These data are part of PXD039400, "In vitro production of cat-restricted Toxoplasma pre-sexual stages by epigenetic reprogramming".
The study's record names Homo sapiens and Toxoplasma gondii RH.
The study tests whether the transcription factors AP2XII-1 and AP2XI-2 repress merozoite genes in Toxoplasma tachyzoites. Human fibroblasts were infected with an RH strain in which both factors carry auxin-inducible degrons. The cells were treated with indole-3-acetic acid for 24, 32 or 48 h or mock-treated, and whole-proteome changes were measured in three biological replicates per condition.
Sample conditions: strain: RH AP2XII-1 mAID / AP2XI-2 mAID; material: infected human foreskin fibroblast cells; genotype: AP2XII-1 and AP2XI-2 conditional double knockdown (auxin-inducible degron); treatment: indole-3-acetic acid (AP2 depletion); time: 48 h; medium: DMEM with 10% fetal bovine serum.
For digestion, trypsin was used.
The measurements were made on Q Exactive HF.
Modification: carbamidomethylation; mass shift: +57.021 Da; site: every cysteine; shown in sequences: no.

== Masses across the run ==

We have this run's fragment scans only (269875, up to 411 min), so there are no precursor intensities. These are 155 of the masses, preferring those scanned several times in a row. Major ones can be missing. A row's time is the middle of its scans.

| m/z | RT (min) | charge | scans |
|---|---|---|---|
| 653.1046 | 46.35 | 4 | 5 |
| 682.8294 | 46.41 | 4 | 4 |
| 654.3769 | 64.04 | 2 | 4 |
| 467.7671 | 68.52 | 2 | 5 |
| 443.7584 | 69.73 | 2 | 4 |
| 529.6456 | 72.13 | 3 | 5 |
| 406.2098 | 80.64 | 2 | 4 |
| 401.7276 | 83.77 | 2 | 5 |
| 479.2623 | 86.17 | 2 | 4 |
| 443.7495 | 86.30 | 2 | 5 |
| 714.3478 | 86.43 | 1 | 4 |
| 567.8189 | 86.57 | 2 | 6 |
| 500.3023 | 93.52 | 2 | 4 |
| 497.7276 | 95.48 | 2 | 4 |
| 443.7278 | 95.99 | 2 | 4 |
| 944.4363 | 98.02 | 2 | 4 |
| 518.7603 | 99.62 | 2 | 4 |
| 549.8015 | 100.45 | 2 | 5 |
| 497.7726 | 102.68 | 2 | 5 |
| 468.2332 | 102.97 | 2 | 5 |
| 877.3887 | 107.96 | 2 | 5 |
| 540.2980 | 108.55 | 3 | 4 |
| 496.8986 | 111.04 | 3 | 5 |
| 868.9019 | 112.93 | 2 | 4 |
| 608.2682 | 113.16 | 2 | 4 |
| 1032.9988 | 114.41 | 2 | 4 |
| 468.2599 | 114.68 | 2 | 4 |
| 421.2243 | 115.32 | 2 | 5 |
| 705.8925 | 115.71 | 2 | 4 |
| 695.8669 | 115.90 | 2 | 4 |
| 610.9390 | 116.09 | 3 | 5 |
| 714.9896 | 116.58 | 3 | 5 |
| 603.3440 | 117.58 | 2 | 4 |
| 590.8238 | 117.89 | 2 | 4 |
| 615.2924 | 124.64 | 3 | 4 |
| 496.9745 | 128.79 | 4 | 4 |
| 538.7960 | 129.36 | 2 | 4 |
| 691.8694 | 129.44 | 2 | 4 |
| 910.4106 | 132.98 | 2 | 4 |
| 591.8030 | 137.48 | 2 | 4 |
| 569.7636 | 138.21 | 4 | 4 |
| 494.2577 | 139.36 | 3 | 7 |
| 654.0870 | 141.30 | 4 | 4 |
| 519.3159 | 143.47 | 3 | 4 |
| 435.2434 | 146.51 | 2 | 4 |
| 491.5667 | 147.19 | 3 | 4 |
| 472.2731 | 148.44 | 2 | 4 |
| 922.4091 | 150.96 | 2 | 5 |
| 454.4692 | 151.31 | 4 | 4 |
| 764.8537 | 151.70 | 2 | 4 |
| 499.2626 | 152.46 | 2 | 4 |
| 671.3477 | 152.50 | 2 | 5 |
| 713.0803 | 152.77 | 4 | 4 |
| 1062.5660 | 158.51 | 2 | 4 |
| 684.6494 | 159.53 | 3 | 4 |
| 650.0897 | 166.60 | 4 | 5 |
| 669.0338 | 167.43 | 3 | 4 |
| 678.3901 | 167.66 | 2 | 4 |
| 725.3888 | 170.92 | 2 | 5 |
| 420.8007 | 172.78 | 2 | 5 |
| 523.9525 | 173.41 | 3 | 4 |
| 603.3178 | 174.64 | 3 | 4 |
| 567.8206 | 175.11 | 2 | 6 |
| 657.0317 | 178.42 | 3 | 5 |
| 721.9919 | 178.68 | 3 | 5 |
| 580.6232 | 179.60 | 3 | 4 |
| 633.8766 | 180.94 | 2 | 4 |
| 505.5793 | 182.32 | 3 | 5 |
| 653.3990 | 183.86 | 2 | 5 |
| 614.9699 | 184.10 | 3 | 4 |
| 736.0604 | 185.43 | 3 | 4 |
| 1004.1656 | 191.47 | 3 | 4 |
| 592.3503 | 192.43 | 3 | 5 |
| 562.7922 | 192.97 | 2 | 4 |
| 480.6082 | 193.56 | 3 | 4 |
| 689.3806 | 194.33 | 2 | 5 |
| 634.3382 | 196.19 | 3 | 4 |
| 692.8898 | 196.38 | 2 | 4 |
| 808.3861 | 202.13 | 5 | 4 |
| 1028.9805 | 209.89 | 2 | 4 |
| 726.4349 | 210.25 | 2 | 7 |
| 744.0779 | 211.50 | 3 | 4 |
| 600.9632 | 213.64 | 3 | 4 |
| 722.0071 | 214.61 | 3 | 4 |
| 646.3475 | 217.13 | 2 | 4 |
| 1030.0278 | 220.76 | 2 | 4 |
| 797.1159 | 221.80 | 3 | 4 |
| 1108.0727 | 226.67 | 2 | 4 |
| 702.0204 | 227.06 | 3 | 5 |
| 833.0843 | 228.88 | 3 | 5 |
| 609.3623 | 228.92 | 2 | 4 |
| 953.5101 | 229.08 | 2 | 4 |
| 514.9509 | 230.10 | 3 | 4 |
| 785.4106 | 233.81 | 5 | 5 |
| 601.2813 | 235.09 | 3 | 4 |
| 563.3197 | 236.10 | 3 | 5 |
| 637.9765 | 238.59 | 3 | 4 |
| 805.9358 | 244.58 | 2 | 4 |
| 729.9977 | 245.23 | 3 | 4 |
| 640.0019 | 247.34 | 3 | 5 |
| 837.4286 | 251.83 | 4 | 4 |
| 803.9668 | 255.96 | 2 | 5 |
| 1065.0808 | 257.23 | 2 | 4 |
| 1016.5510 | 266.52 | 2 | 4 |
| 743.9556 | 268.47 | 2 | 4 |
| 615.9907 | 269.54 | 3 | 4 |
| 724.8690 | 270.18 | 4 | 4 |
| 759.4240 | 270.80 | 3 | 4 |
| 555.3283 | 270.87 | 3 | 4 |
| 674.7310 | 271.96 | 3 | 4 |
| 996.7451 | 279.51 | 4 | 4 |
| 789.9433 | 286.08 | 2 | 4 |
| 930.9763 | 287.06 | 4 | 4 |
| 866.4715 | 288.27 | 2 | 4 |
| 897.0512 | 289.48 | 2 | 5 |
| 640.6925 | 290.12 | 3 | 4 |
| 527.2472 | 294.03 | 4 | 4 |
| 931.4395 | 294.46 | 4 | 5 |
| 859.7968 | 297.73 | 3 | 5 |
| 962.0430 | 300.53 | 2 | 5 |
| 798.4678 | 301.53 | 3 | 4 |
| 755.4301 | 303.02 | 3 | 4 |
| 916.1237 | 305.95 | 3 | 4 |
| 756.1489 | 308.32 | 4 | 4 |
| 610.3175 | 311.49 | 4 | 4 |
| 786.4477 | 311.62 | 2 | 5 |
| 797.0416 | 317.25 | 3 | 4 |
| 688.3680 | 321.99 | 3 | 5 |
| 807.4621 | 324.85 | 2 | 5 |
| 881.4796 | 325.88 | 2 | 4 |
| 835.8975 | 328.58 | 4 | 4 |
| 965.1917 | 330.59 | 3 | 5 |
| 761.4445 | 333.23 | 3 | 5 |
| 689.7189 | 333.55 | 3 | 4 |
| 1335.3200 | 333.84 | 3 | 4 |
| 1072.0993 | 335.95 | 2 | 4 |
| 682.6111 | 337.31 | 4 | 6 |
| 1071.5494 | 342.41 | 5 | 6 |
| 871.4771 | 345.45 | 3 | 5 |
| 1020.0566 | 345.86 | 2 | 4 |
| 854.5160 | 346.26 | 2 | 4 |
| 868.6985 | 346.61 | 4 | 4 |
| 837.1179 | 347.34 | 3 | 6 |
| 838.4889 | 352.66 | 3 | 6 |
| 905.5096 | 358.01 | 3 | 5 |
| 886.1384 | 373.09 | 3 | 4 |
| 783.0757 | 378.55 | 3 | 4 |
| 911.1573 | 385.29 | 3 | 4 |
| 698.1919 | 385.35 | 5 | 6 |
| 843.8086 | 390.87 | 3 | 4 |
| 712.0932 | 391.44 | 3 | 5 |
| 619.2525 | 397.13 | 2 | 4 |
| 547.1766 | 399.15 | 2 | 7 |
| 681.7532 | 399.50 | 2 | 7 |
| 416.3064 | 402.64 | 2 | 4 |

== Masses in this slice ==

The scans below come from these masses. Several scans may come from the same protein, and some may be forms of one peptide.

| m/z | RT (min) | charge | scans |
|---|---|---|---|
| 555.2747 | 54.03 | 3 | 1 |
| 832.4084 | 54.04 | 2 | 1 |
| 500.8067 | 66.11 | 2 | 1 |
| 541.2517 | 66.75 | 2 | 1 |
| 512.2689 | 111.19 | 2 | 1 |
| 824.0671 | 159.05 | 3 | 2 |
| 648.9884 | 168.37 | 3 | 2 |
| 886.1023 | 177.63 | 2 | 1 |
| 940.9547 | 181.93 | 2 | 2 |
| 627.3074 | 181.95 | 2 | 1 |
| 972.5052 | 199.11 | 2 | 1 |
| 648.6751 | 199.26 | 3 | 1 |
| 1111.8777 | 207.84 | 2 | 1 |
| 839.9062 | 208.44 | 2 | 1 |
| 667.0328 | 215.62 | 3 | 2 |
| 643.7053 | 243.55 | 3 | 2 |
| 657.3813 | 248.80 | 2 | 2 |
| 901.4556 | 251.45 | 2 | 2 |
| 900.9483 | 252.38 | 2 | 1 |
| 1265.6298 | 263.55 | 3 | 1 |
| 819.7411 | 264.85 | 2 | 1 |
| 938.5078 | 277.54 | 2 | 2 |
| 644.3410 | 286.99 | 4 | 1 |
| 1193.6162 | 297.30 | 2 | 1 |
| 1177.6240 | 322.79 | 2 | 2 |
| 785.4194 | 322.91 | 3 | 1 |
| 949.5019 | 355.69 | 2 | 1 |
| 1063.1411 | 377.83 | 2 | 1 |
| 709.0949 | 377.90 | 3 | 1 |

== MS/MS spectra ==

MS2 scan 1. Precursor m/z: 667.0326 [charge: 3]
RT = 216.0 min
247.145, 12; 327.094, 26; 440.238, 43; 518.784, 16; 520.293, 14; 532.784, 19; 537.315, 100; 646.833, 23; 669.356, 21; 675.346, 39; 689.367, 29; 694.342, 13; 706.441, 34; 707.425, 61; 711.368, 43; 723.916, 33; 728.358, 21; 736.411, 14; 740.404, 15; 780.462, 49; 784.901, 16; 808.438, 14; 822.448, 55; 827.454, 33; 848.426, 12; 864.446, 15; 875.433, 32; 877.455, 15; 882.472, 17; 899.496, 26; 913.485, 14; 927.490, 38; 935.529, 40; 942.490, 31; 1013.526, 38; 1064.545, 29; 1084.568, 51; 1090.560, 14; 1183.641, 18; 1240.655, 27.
Best candidate: SIFGTFVPGSARLIVDYR selected as M+1
Estimated confidence: 25%
Not ruled out: PASPFPSLEVKMPSLVSGR, probability 15%
Assigned peaks for the leading candidate: 723.916 [b14++], 822.448 [b16-NH3++], 899.496 [y16++], 1064.545 [b11]

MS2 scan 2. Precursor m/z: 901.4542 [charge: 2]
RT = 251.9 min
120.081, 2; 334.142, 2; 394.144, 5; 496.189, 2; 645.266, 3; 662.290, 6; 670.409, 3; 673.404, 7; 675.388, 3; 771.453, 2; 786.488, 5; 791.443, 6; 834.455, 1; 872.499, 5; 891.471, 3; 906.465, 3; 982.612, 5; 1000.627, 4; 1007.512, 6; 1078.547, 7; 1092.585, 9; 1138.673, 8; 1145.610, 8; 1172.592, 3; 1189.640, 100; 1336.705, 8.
Best candidate: FMDAFPGYTTPLWVR selected as M+1
Estimated confidence: 90%
Not ruled out: n/a
Assigned peaks: 120.081 [imm. F], 334.142 [int(DAF)], 394.144 [b3], 670.409 [y5], 771.453 [y6], 872.499 [y7], 1092.585 [y9], 1189.640 [y10], 1336.705 [y11]

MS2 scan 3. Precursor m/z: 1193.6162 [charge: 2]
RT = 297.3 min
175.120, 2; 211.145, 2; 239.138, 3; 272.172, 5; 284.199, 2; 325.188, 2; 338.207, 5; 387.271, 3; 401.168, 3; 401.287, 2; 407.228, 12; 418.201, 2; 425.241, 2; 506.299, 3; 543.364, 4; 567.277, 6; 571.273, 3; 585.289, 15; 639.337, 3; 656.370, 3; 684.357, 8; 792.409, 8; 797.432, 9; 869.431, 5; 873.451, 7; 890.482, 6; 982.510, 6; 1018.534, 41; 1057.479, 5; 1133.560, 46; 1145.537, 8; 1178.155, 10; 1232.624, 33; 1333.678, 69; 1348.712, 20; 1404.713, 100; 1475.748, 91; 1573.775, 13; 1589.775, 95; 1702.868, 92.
Best candidate: LAVEGDVLNAATVDQW[+31.9898]EAALLR
Estimated confidence: 90%
Not ruled out: n/a
Assigned peaks: 175.120 [y1], 284.199 [b3], 401.168 [int(VEGD)], 401.287 [y3], 543.364 [y5], 567.277 [b6-H2O], 585.289 [b6], 684.357 [b7], 797.432 [b8], 873.451 [y7-NH3], 890.482 [y7], 982.510 [b10], 1018.534 [y8], 1133.560 [y9], 1232.624 [y10], 1333.678 [y11], 1404.713 [y12], 1475.748 [y13], 1589.775 [y14], 1702.868 [y15]

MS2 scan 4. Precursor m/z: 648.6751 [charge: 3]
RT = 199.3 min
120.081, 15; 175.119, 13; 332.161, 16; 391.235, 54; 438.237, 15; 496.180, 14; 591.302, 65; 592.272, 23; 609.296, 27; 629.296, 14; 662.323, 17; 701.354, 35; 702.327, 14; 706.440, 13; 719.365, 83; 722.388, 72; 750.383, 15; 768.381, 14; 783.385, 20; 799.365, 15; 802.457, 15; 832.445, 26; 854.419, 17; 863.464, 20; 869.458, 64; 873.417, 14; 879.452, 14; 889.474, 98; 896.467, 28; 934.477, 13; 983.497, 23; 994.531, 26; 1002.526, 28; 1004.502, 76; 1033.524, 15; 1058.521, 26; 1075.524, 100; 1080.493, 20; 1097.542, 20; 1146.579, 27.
Best candidate: EIAAALQTAADGLQETVSR
Estimated confidence: 90%
Not ruled out: n/a
Assigned peaks: 175.119 [y1], 438.237 [b5-H2O], 591.302 [y5], 701.354 [y6-H2O], 719.365 [y6], 832.445 [y7], 869.458 [b9], 889.474 [y8], 1004.502 [y9], 1058.521 [y10-NH3], 1075.524 [y10], 1146.579 [y11]

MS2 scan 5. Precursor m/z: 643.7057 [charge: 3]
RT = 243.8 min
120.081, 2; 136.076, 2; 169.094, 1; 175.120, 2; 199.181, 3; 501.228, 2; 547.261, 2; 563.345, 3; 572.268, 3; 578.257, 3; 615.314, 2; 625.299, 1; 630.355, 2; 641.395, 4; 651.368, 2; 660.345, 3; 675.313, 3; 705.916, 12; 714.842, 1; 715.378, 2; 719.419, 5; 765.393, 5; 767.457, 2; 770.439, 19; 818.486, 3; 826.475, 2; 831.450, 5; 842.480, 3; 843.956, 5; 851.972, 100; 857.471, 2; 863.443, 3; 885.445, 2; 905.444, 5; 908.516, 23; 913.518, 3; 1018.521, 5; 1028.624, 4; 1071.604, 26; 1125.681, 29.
Best candidate: LLYEERPPLVGNLLFR
Estimated confidence: 99%
Not ruled out: n/a
Assigned peaks: 120.081 [imm. F], 136.076 [imm. Y], 175.120 [y1], 199.181 [a2], 563.345 [y10++], 578.257 [int(YEER)], 641.395 [y11++], 705.916 [y12++], 719.419 [y6], 770.439 [y13++], 818.486 [y7], 851.972 [y14++], 908.516 [y15++], 1028.624 [y9], 1125.681 [y10]

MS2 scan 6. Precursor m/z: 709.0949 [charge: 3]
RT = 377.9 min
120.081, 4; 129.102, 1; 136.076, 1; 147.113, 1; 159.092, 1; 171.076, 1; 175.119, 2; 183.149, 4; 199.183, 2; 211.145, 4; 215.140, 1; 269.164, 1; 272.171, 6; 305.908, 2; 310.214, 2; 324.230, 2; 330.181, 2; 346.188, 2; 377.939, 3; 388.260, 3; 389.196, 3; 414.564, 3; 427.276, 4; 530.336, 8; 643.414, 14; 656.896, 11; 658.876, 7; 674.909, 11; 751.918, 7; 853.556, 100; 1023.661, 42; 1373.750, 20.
Best candidate: TSFSTGLVPLVGLPLLAAAGLK
Estimated confidence: 90%
Not ruled out: n/a
Assigned peaks: 120.081 [imm. F], 129.102 [y1-H2O], 147.113 [y1], 171.076 [b2-H2O], 183.149 [int(PL-CO)], 211.145 [int(PL)], 310.214 [int(LVP)], 324.230 [int(LPL)], 388.260 [y4], 427.276 [y9++], 530.336 [y6], 643.414 [y7], 853.556 [y9], 1023.661 [y11]

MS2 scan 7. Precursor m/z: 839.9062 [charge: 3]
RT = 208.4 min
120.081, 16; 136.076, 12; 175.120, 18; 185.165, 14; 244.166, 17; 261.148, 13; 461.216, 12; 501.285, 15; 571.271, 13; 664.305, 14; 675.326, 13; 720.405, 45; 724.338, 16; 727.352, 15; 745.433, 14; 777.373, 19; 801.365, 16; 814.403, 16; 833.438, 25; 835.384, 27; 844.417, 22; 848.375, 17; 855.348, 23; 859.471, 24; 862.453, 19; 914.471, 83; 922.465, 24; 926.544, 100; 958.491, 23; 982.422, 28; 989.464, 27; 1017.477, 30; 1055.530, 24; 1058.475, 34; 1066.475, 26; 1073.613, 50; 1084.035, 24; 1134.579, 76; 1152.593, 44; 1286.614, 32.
Best candidate: not identified

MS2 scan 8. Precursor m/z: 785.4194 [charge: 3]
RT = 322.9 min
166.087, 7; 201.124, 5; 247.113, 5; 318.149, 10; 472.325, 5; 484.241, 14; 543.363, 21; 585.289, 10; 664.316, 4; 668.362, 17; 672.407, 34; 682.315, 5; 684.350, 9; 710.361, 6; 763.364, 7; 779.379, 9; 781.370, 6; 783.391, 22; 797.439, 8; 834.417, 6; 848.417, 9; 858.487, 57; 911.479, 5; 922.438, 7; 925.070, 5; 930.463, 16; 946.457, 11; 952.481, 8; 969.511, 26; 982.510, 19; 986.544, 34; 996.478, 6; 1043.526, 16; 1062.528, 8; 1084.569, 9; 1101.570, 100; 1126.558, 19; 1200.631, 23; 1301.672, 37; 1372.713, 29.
Relative to scan 3, this peptide measures about 31.98 Da lighter. Recurring here: scan 3's b6, b7, b8, b10 and y5. Shifted by that mass: scan 3's y7 to 858.487, y8 to 986.544, y9 to 1101.570, y10 to 1200.631, y11 to 1301.672.
Best candidate: LAVEGDVLNAATVDQWEAALLR
Estimated confidence: 99%
Not ruled out: n/a
Assigned peaks: 201.124 [int(TV)], 472.325 [y4], 543.363 [y5], 585.289 [b6], 672.407 [y6], 684.350 [b7], 797.439 [b8], 858.487 [y7], 911.479 [b9], 969.511 [y8-NH3], 982.510 [b10], 986.544 [y8], 1101.570 [y9], 1200.631 [y10], 1301.672 [y11], 1372.713 [y12]

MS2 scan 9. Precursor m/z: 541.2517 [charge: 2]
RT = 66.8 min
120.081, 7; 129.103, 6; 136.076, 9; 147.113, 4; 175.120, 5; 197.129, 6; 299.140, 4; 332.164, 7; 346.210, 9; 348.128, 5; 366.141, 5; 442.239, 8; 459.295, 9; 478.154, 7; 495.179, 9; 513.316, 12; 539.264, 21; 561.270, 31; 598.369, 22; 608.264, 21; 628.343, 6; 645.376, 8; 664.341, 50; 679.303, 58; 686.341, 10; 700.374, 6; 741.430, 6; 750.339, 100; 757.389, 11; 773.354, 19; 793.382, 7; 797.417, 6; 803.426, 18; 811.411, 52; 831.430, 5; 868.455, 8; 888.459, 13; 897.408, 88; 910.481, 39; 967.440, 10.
Best candidate: SPFAAICCR
Estimated confidence: 99%
Not ruled out: n/a
Assigned peaks: 120.081 [imm. F], 175.120 [y1], 332.164 [b3], 478.154 [y3-NH3], 495.179 [y3], 608.264 [y4], 679.303 [y5], 750.339 [y6], 897.408 [y7]

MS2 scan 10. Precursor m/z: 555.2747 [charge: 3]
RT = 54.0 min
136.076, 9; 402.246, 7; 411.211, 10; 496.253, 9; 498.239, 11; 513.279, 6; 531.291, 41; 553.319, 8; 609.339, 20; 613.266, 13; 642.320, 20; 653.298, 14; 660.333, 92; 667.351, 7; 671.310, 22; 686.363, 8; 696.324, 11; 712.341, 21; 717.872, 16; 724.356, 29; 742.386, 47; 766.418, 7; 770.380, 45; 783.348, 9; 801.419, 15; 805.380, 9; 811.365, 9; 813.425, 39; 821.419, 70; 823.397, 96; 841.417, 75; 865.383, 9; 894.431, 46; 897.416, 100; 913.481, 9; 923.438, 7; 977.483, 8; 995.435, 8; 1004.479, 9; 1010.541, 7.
Best candidate: DNTRPSVAYEENLR
Estimated confidence: 99%
Not ruled out: n/a
Assigned peaks: 136.076 [imm. Y], 402.246 [y3], 513.279 [y4-H2O], 531.291 [y4], 642.320 [y5-H2O], 653.298 [b6-H2O], 660.333 [y5], 667.351 [y11++], 671.310 [b6], 717.872 [y12++], 742.386 [a7], 770.380 [b7], 805.380 [y6-H2O], 813.425 [a8], 823.397 [y6], 841.417 [b8], 894.431 [y7], 1004.479 [b9]

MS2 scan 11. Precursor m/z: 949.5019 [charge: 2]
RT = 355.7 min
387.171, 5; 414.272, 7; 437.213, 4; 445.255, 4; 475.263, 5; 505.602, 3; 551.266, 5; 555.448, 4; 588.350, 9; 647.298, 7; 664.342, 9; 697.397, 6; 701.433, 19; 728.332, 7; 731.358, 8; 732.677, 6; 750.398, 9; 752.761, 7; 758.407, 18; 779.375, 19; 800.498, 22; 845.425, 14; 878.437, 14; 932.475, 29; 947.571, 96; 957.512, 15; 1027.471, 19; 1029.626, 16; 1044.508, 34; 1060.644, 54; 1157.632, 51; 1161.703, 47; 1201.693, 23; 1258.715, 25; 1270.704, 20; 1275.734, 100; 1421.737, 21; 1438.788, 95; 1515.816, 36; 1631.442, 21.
Best candidate: TATDAYNTLFVLLSAAAR
Estimated confidence: 90%
Not ruled out: n/a
Assigned peaks: 475.263 [y5], 588.350 [y6], 701.433 [y7], 800.498 [y8], 947.571 [y9], 1060.644 [y10], 1161.703 [y11], 1258.715 [y12-NH3], 1275.734 [y12], 1438.788 [y13]

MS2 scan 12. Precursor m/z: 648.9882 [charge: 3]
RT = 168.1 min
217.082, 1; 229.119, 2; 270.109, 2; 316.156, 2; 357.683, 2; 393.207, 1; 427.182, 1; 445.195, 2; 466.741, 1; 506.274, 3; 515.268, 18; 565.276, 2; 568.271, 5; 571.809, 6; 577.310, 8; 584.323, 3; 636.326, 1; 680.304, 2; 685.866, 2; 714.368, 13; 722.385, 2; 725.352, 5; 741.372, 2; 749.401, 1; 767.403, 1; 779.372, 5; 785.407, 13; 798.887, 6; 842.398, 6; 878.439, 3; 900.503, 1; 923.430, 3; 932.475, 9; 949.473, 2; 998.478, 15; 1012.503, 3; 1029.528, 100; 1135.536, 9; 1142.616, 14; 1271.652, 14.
Best candidate: EASASEVELPFAHASFPR
Estimated confidence: 99%
Not ruled out: n/a
Assigned peaks: 217.082 [int(SE)], 229.119 [int(EV)], 270.109 [b3-H2O], 393.207 [y7++], 445.195 [int(SEVE)], 466.741 [y8++], 506.274 [y4], 515.268 [y9++], 571.809 [y10++], 577.310 [y5], 636.326 [y11++], 685.866 [y12++], 714.368 [y6], 767.403 [y7-H2O], 785.407 [y7], 932.475 [y8], 1012.503 [y9-NH3], 1029.528 [y9], 1142.616 [y10], 1271.652 [y11]

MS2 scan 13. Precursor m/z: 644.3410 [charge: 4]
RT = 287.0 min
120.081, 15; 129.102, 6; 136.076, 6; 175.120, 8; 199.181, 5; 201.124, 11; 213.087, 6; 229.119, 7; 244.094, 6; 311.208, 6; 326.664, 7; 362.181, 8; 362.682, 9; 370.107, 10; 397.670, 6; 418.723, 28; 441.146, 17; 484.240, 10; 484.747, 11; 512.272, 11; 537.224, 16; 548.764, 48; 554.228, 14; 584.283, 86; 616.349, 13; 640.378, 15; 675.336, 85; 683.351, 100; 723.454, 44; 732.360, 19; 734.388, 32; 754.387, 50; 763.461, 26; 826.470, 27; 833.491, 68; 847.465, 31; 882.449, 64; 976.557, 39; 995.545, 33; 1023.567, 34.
Best candidate: RAESAHALMEALSASQSAAFATLLK
Estimated confidence: 90%
Not ruled out: n/a
Assigned peaks: 120.081 [imm. F], 129.102 [y1-H2O], 326.664 [b6++], 362.181 [b7++], 418.723 [b8++], 484.240 [b9++], 548.764 [b10++], 584.283 [b11++], 675.336 [b13-H2O++]

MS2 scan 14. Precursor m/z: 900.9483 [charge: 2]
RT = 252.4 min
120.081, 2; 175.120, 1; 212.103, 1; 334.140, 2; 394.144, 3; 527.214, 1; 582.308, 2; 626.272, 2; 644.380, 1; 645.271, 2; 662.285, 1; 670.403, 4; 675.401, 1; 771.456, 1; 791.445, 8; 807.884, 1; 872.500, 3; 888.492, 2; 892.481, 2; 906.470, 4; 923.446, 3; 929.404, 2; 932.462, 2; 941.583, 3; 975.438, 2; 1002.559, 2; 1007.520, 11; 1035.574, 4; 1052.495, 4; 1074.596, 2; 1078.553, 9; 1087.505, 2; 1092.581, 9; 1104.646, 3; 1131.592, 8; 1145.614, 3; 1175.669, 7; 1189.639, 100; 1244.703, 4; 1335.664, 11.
Best candidate: FMDAFPGYTTPLWVR
Estimated confidence: 99%
Not ruled out: n/a
Assigned peaks: 120.081 [imm. F], 175.120 [y1], 334.140 [int(DAF)], 394.144 [b3], 670.403 [y5], 771.456 [y6], 872.500 [y7], 1035.574 [y8], 1092.581 [y9], 1189.639 [y10]

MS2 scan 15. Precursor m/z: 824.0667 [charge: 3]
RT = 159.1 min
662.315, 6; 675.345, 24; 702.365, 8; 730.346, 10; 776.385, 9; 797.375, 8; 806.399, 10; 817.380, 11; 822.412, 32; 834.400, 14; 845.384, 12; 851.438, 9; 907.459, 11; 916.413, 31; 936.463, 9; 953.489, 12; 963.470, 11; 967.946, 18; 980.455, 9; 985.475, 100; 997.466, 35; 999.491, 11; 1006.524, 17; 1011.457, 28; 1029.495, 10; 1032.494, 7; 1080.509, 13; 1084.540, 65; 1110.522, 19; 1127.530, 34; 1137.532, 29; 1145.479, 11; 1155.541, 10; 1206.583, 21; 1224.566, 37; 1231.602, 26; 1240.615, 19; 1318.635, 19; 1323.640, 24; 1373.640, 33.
Best candidate: NPVSHSVIACLHQTM[+15.9949]NEIFEK
Estimated confidence: 60%
Not ruled out: n/a
Assigned peaks: 967.946 [b17++], 1080.509 [y18++], 1137.532 [y9-H2O], 1155.541 [y9]
Likely co-fragmented peptide: GSADSFVYFGASDLGR/2 at m/z 824.89, with 675.345 [y7], 822.412 [y8], 985.475 [y9], 1084.540 [y10], 1231.602 [y11], 1318.635 [y12]

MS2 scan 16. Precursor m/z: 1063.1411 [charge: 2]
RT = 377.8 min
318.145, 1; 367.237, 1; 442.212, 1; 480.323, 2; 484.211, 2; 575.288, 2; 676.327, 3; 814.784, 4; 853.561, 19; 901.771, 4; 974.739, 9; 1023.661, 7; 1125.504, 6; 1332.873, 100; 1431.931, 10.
Best candidate: TSFSTGLVPLVGLPLLAAAGLK
Estimated confidence: 60%
Not ruled out: n/a
Assigned peaks: 318.145 [b3-H2O], 676.327 [b7-H2O], 853.561 [y9], 1023.661 [y11], 1332.873 [y14], 1431.931 [y15]

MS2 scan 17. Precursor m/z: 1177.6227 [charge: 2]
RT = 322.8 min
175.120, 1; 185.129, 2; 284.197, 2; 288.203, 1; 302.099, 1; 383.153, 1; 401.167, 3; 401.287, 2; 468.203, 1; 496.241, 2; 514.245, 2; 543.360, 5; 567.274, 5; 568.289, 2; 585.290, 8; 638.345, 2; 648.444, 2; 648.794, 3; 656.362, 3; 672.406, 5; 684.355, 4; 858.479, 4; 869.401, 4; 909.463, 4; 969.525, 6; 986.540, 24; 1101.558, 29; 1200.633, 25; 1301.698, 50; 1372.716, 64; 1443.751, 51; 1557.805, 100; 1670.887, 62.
Same neutral mass as scan 8, at another charge and at about the same time. Recurring here: scan 8's y5, y6, y7, y8, y9, y10, y11 and y12.
Best candidate: LAVEGDVLNAATVDQWEAALLR
Estimated confidence: 99%
Not ruled out: n/a
Assigned peaks: 175.120 [y1], 185.129 [b2], 284.197 [b3], 288.203 [y2], 302.099 [int(EGD)], 401.167 [int(VEGD)], 401.287 [y3], 543.360 [y5], 567.274 [b6-H2O], 585.290 [b6], 656.362 [a7], 672.406 [y6], 684.355 [b7], 858.479 [y7], 969.525 [y8-NH3], 986.540 [y8], 1101.558 [y9], 1200.633 [y10], 1301.698 [y11], 1372.716 [y12], 1443.751 [y13], 1557.805 [y14], 1670.887 [y15]

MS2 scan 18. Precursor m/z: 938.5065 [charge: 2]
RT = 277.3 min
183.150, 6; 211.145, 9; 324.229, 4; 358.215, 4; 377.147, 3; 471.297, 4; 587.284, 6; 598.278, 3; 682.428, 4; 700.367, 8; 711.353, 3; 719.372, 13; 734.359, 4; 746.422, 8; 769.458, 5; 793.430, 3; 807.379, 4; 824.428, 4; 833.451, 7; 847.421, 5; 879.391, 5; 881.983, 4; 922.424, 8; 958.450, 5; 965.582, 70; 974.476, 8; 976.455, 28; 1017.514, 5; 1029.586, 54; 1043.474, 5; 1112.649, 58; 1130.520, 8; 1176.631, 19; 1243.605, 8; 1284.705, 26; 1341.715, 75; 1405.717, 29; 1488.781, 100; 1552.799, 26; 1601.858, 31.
Best candidate: LPIFGGDFPVSPM[+15.9949]LTLR
Estimated confidence: 90%
Not ruled out: n/a
Assigned peaks: 183.150 [a2], 211.145 [b2], 324.229 [b3], 358.215 [int(PIF)], 377.147 [int(FGGD)], 471.297 [b4], 587.284 [int(PIFGGD)], 682.428 [y6-CH4SO], 700.367 [b7], 746.422 [y6], 769.458 [y7-CH4SO], 824.428 [y15-H2O++], 833.451 [y7], 965.582 [y9-CH4SO], 1029.586 [y9], 1112.649 [y10-CH4SO], 1176.631 [y10], 1341.715 [y13-CH4SO], 1405.717 [y13], 1488.781 [y14-CH4SO], 1552.799 [y14]

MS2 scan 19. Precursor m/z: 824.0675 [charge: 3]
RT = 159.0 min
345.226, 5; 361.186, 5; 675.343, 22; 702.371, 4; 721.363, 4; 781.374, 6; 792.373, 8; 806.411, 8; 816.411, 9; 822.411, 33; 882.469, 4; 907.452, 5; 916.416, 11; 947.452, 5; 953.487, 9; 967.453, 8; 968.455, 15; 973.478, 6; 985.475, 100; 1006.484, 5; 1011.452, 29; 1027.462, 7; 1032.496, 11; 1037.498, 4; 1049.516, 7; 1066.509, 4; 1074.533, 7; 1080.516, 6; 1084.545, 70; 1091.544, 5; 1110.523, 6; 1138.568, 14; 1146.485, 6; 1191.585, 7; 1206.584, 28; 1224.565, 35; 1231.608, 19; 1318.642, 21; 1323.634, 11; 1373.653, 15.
Best candidate: NPVSHSVIACLHQTM[+15.9949]NEIFEK
Estimated confidence: 60%
Not ruled out: n/a
Assigned peaks: 361.186 [b7++], 721.363 [b7], 968.455 [y16++], 1027.462 [y8], 1080.516 [y18++]
Likely co-fragmented peptide: GSADSFVYFGASDLGR/2 at m/z 824.89, with 345.226 [y3], 675.343 [y7], 822.411 [y8], 985.475 [y9], 1084.545 [y10], 1231.608 [y11], 1318.642 [y12]

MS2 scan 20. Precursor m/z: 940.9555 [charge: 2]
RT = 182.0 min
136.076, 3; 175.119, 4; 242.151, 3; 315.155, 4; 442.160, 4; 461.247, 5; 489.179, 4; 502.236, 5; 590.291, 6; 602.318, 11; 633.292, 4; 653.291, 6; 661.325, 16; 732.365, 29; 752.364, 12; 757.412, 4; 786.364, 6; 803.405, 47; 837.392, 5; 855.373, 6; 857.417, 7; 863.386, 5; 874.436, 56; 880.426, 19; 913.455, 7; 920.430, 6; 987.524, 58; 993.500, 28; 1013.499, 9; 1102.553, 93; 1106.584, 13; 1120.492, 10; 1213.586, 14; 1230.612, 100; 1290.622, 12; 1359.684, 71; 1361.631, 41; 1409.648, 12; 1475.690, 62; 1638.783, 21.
Best candidate: AAVYNMQDLAAAAENATR selected as M+1
Estimated confidence: 99%
Not ruled out: n/a
Assigned peaks: 136.076 [imm. Y], 175.119 [y1], 242.151 [b3], 461.247 [y4], 489.179 [int(NMQD)], 502.236 [b5-NH3], 590.291 [y5], 661.325 [y6], 732.365 [y7], 803.405 [y8], 857.417 [y9-NH3], 874.436 [y9], 987.524 [y10], 1102.553 [y11], 1213.586 [y12-NH3], 1230.612 [y12], 1290.622 [b13], 1475.690 [y14]

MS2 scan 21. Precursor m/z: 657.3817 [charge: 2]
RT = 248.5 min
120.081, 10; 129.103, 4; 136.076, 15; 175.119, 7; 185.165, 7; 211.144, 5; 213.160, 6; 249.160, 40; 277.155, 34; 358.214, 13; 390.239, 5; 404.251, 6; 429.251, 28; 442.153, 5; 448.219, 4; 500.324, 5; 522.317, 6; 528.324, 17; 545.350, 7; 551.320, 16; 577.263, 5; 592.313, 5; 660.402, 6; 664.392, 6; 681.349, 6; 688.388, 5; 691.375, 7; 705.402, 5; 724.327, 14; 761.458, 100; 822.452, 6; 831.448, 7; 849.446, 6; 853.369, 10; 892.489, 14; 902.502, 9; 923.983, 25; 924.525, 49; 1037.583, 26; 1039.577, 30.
Best candidate: LYLYPLFAVSK
Estimated confidence: 99%
Not ruled out: n/a
Assigned peaks: 120.081 [imm. F], 129.103 [y1-H2O], 136.076 [imm. Y], 211.144 [int(PL)], 249.160 [a2], 277.155 [b2], 358.214 [int(PLF)], 390.239 [b3], 404.251 [y4], 429.251 [int(PLFA)], 551.320 [y5], 761.458 [y7], 892.489 [b7-H2O], 924.525 [y8]

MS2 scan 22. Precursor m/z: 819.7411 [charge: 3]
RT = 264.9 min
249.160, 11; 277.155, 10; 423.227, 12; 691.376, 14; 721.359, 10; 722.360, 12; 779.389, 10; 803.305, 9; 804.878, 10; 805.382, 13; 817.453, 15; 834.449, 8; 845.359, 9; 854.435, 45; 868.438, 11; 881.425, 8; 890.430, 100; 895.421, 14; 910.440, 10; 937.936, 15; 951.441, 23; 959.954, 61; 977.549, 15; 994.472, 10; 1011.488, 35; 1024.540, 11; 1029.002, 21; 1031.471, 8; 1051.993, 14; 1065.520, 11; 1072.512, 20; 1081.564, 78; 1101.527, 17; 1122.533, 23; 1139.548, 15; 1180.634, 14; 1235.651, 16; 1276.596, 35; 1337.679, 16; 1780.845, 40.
Best candidate: NPVSHSVIACLHQTMNEIFEK selected as M+3
Estimated confidence: 99%
Not ruled out: n/a
Assigned peaks: 423.227 [y3], 721.359 [b7], 722.360 [b13++], 779.389 [y6], 834.449 [b8], 895.421 [b16++], 910.440 [y7], 951.441 [b17-NH3++], 959.954 [b17++], 994.472 [y8-NH3], 1011.488 [y8], 1029.002 [y17++], 1065.520 [b10], 1072.512 [y18++], 1122.533 [y9-NH3], 1139.548 [y9], 1276.596 [y10]

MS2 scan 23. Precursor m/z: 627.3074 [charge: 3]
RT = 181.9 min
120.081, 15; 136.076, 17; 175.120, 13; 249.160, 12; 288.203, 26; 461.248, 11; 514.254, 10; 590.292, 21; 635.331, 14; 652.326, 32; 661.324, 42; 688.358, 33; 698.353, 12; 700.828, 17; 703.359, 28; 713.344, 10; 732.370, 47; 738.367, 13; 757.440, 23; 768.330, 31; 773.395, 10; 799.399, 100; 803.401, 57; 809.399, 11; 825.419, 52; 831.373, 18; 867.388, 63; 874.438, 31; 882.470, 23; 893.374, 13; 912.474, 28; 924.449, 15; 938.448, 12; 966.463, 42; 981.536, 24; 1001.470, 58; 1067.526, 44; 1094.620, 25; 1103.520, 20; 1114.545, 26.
Best candidate: AAVYNMQDLAAAAENATR
Estimated confidence: 90%
Not ruled out: n/a
Assigned peaks: 136.076 [imm. Y], 175.120 [y1], 461.248 [y4], 590.292 [y5], 661.324 [y6], 732.370 [y7], 803.401 [y8], 874.438 [y9], 893.374 [b8]
Likely co-fragmented peptide: TMTERPDIGIVLINQHVADDIR/4 at m/z 627.33, with 288.203 [y2], 688.358 [y6], 825.419 [y7], 831.373 [b7], 1001.470 [b9], 1067.526 [y9]

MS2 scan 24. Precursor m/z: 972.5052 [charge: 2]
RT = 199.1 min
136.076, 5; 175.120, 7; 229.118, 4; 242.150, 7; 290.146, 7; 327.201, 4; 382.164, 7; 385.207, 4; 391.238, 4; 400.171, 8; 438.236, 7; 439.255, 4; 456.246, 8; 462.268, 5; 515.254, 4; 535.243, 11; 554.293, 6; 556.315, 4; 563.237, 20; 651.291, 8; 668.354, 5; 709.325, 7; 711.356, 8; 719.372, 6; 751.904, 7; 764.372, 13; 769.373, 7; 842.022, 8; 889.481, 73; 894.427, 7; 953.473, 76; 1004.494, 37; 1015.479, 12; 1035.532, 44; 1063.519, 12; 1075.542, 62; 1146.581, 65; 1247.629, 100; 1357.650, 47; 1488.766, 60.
The same neutral mass as scan 4, in a different charge state and at about the same time. The peaks in common include that scan's y1, y6, y8, y9, y10 and y11.
Best candidate: EIAAALQTAADGLQETVSR
Estimated confidence: 99%
Not ruled out: n/a
Assigned peaks: 175.120 [y1], 242.150 [int(LQ)], 327.201 [int(IAAA)], 385.207 [b4], 438.236 [b5-H2O], 456.246 [b5], 462.268 [y4], 719.372 [y6], 889.481 [y8], 1004.494 [y9], 1075.542 [y10], 1146.581 [y11], 1247.629 [y12], 1488.766 [y14]

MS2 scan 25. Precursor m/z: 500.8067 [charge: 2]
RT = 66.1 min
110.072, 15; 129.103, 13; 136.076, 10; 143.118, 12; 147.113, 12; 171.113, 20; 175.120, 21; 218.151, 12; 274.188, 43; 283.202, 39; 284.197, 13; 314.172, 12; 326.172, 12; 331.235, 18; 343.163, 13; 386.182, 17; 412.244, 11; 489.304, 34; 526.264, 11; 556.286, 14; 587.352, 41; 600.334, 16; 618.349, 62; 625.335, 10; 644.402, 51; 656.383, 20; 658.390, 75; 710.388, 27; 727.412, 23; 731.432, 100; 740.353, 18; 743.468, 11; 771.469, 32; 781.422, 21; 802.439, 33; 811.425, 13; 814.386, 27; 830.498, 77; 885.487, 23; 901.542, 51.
Best candidate: VAVLETQLK
Estimated confidence: 99%
Not ruled out: n/a
Assigned peaks: 129.103 [y1-H2O], 143.118 [a2], 147.113 [y1], 171.113 [b2], 284.197 [int(AVL)], 489.304 [y4], 600.334 [y5-H2O], 618.349 [y5], 731.432 [y6], 830.498 [y7], 901.542 [y8]

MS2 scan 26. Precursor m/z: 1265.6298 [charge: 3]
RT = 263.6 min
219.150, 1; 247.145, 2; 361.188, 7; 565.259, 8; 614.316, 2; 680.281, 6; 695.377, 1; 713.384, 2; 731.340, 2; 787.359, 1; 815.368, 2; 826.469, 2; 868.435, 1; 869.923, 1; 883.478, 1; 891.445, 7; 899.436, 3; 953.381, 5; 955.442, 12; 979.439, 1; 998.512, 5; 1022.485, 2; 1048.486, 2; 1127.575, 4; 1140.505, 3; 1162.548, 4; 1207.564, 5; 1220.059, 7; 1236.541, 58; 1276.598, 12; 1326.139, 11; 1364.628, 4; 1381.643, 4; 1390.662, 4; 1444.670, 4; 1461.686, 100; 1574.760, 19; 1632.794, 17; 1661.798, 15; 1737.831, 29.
Best candidate: VFNLGPSSTLQVIDETGEAVYLPKPSVSADDSSSER
Estimated confidence: 90%
Not ruled out: n/a
Assigned peaks: 219.150 [a2], 247.145 [b2], 361.188 [b3], 565.259 [y5], 614.316 [int(PSSTLQ)], 680.281 [y6], 731.340 [y14++], 953.381 [y9], 1127.575 [b11-NH3], 1162.548 [y22++], 1220.059 [y23++], 1236.541 [y12], 1276.598 [y24++], 1326.139 [y25++], 1364.628 [y13], 1381.643 [y26-NH3++], 1444.670 [y14-NH3], 1461.686 [y14], 1574.760 [y15], 1632.794 [y31++], 1737.831 [y16]

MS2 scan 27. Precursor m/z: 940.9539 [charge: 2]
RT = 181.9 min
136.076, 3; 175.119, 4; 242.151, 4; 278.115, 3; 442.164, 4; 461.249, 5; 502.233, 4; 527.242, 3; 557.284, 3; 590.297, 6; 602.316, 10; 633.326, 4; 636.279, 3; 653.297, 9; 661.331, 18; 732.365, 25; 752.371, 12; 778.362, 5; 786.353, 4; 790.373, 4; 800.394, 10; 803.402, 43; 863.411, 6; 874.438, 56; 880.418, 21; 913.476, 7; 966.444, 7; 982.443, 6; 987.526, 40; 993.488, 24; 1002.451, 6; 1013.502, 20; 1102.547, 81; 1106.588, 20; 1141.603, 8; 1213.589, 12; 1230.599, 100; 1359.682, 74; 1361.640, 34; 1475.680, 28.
Best candidate: AAVYNMQDLAAAAENATR selected as M+1
Estimated confidence: 99%
Not ruled out: n/a
Assigned peaks: 136.076 [imm. Y], 175.119 [y1], 242.151 [b3], 278.115 [int(YN)], 461.249 [y4], 502.233 [b5-NH3], 590.297 [y5], 661.331 [y6], 732.365 [y7], 778.362 [b7], 803.402 [y8], 874.438 [y9], 987.526 [y10], 1102.547 [y11], 1213.589 [y12-NH3], 1230.599 [y12], 1361.640 [y13], 1475.680 [y14]

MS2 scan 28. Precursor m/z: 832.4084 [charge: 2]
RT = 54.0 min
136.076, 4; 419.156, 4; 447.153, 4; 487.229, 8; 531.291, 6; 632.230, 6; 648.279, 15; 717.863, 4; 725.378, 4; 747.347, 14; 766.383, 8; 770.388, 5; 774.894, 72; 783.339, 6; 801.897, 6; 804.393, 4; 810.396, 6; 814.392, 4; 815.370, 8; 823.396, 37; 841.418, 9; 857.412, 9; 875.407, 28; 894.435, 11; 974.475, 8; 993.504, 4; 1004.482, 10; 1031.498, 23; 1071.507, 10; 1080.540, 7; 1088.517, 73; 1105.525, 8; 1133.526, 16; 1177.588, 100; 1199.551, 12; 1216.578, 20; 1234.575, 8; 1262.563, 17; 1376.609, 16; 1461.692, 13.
Same neutral mass as scan 10, at another charge and at about the same time. The peaks in common include scan 10's b7, b8, b9, y4, y6 and y7.
Best candidate: DNTRPSVAYEENLR
Estimated confidence: 99%
Not ruled out: n/a
Assigned peaks: 136.076 [imm. Y], 487.229 [b4], 531.291 [y4], 766.383 [y13-NH3++], 770.388 [b7], 774.894 [y13++], 823.396 [y6], 841.418 [b8], 894.435 [y7], 993.504 [y8], 1004.482 [b9], 1080.540 [y9], 1105.525 [a10], 1133.526 [b10], 1177.588 [y10], 1234.575 [a11], 1262.563 [b11], 1376.609 [b12]

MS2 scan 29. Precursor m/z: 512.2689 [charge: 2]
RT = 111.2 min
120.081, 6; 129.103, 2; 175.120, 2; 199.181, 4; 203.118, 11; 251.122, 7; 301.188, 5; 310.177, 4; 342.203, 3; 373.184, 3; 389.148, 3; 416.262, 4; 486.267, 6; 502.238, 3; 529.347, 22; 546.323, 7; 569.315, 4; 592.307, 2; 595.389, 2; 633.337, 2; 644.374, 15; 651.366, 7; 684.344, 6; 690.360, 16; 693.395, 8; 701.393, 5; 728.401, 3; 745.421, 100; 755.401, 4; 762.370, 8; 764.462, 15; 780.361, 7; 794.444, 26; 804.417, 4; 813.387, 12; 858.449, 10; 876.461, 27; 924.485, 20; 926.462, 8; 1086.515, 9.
Best candidate: FMTDLLQR
Estimated confidence: 99%
Not ruled out: n/a
Assigned peaks: 120.081 [imm. F], 175.120 [y1], 251.122 [a2], 342.203 [int(DLL)], 416.262 [y3], 529.347 [y4], 644.374 [y5], 728.401 [y6-NH3], 745.421 [y6], 858.449 [y7-H2O], 876.461 [y7]

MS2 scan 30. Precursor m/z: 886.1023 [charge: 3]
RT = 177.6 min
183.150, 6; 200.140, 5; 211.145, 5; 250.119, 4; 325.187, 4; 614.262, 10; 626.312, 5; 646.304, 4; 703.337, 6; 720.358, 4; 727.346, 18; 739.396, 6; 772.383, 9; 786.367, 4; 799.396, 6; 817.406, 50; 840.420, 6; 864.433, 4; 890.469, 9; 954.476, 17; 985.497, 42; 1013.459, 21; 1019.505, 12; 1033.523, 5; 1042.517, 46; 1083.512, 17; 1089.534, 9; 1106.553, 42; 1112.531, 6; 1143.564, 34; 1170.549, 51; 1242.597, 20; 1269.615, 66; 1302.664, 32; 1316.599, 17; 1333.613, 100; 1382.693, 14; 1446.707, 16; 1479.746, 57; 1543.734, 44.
Best candidate: unidentified

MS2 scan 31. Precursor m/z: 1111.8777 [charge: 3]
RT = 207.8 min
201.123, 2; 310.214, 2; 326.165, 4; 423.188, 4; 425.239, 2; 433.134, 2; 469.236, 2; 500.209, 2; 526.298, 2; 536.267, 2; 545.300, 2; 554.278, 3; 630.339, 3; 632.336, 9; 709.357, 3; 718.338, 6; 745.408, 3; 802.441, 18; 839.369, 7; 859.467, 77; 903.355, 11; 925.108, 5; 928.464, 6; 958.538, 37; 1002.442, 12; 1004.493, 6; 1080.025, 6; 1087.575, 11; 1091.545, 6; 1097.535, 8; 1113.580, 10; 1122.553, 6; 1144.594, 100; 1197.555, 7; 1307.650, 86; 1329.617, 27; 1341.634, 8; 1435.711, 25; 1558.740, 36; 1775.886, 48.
Best candidate: not identified
A peptide near this m/z would explain some peaks: EVDPLVFNM[+15.9949]LHEDPGSVQYGEVGGLSEQIR/3 at m/z 1110.87, with 545.300 [y4], 554.278 [b5], 632.336 [y5], 802.441 [y7], 859.467 [y8], 958.538 [y9], 1087.575 [y10], 1144.594 [y11], 1435.711 [y13], 1775.886 [y17]

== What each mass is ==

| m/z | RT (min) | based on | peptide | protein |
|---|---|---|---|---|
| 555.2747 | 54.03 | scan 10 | DNTRPSVAYEENLR | DEAD/DEAH box helicase domain-containing protein (B9PYA4) |
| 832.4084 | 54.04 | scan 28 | DNTRPSVAYEENLR | DEAD/DEAH box helicase domain-containing protein (B9PYA4) |
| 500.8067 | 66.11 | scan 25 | VAVLETQLK | KANK2 |
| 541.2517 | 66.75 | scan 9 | SPFAAICCR | DEAD/DEAH box helicase domain-containing protein (B9PYA4) |
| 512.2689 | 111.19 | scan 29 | FMTDLLQR | DEAD/DEAH box helicase domain-containing protein (B9PYA4) |
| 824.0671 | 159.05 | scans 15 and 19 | NPVSHSVIACLHQTM[+15.9949]NEIFEK (uncertain) | DEAD/DEAH box helicase domain-containing protein (B9PYA4), if the peptide is right |
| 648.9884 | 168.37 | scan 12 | EASASEVELPFAHASFPR | DEAD/DEAH box helicase domain-containing protein (B9PYA4) |
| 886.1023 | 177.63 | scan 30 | unknown | - |
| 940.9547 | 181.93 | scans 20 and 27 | AAVYNMQDLAAAAENATR selected as M+1 | Putative transmembrane protein (B9Q3H0) |
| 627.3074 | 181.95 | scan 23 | AAVYNMQDLAAAAENATR | Putative transmembrane protein (B9Q3H0) |
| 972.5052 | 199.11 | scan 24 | EIAAALQTAADGLQETVSR | Putative transmembrane protein (B9Q3H0) |
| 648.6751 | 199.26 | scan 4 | EIAAALQTAADGLQETVSR | Putative transmembrane protein (B9Q3H0) |
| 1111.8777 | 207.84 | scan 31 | unknown | - |
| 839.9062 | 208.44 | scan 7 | unknown | - |
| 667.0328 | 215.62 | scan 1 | SIFGTFVPGSARLIVDYR selected as M+1 (only a guess) | Transmembrane protein (A0A7J6K5N7), if the peptide is right |
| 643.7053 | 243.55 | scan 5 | LLYEERPPLVGNLLFR | Transmembrane protein (A0A7J6K5N7) |
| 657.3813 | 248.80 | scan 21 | LYLYPLFAVSK | DEAD/DEAH box helicase domain-containing protein (B9PYA4) |
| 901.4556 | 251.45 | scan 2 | FMDAFPGYTTPLWVR selected as M+1 | SUSA family (V4ZRB7) |
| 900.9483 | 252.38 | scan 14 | FMDAFPGYTTPLWVR | SUSA family (V4ZRB7) |
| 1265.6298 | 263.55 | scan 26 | VFNLGPSSTLQVIDETGEAVYLPKPSVSADDSSSER | SUSA family (V4ZRB7) |
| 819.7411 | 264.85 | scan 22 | NPVSHSVIACLHQTMNEIFEK selected as M+3 | DEAD/DEAH box helicase domain-containing protein (B9PYA4) |
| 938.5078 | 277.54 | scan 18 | LPIFGGDFPVSPM[+15.9949]LTLR | DEAD/DEAH box helicase domain-containing protein (B9PYA4) |
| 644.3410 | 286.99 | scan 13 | RAESAHALMEALSASQSAAFATLLK | Putative transmembrane protein (B9Q3H0) |
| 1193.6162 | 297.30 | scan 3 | LAVEGDVLNAATVDQW[+31.9898]EAALLR | DEAD/DEAH box helicase domain-containing protein (B9PYA4) |
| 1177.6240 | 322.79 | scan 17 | LAVEGDVLNAATVDQWEAALLR | DEAD/DEAH box helicase domain-containing protein (B9PYA4) |
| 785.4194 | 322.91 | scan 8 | LAVEGDVLNAATVDQWEAALLR | DEAD/DEAH box helicase domain-containing protein (B9PYA4) |
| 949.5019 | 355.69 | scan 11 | TATDAYNTLFVLLSAAAR | Putative transmembrane protein (B9Q3H0) |
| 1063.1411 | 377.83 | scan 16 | TSFSTGLVPLVGLPLLAAAGLK (uncertain) | Transmembrane protein (A0A7J6K5N7), if the peptide is right |
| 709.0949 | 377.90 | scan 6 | TSFSTGLVPLVGLPLLAAAGLK | Transmembrane protein (A0A7J6K5N7) |

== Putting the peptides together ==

- Scans 2, 14 and 26: 2 peptides of SUSA family (BN1205_029032, V4ZRB7, Toxoplasma gondii). These scans cover residues 51-86 and 106-120 of its 384 residues.
- Scans 3, 8, 9, 10, 12, 17, 18, 21, 22, 28 and 29: 8 peptides of DEAD/DEAH box helicase domain-containing protein (TGVEG_294350, B9PYA4, Toxoplasma gondii). These scans cover residues 1993-2009, 2020-2066, 2075-2082, 2241-2258, 2296-2304 and 2411-2431 of its 2434 residues. Scans 15 and 19 may belong here too.
- Scans 4, 11, 13, 20, 23, 24 and 27: 4 peptides of Putative transmembrane protein (BN1205_069710, B9Q3H0, Toxoplasma gondii). These scans cover residues 110-128, 177-219 and 248-265 of its 429 residues.
- Scans 5 and 6: 2 peptides of Transmembrane protein (TGRH88_076120, A0A7J6K5N7, Toxoplasma gondii). These scans cover residues 128-149 and 296-311 of its 637 residues. Scans 1 and 16 may belong here too.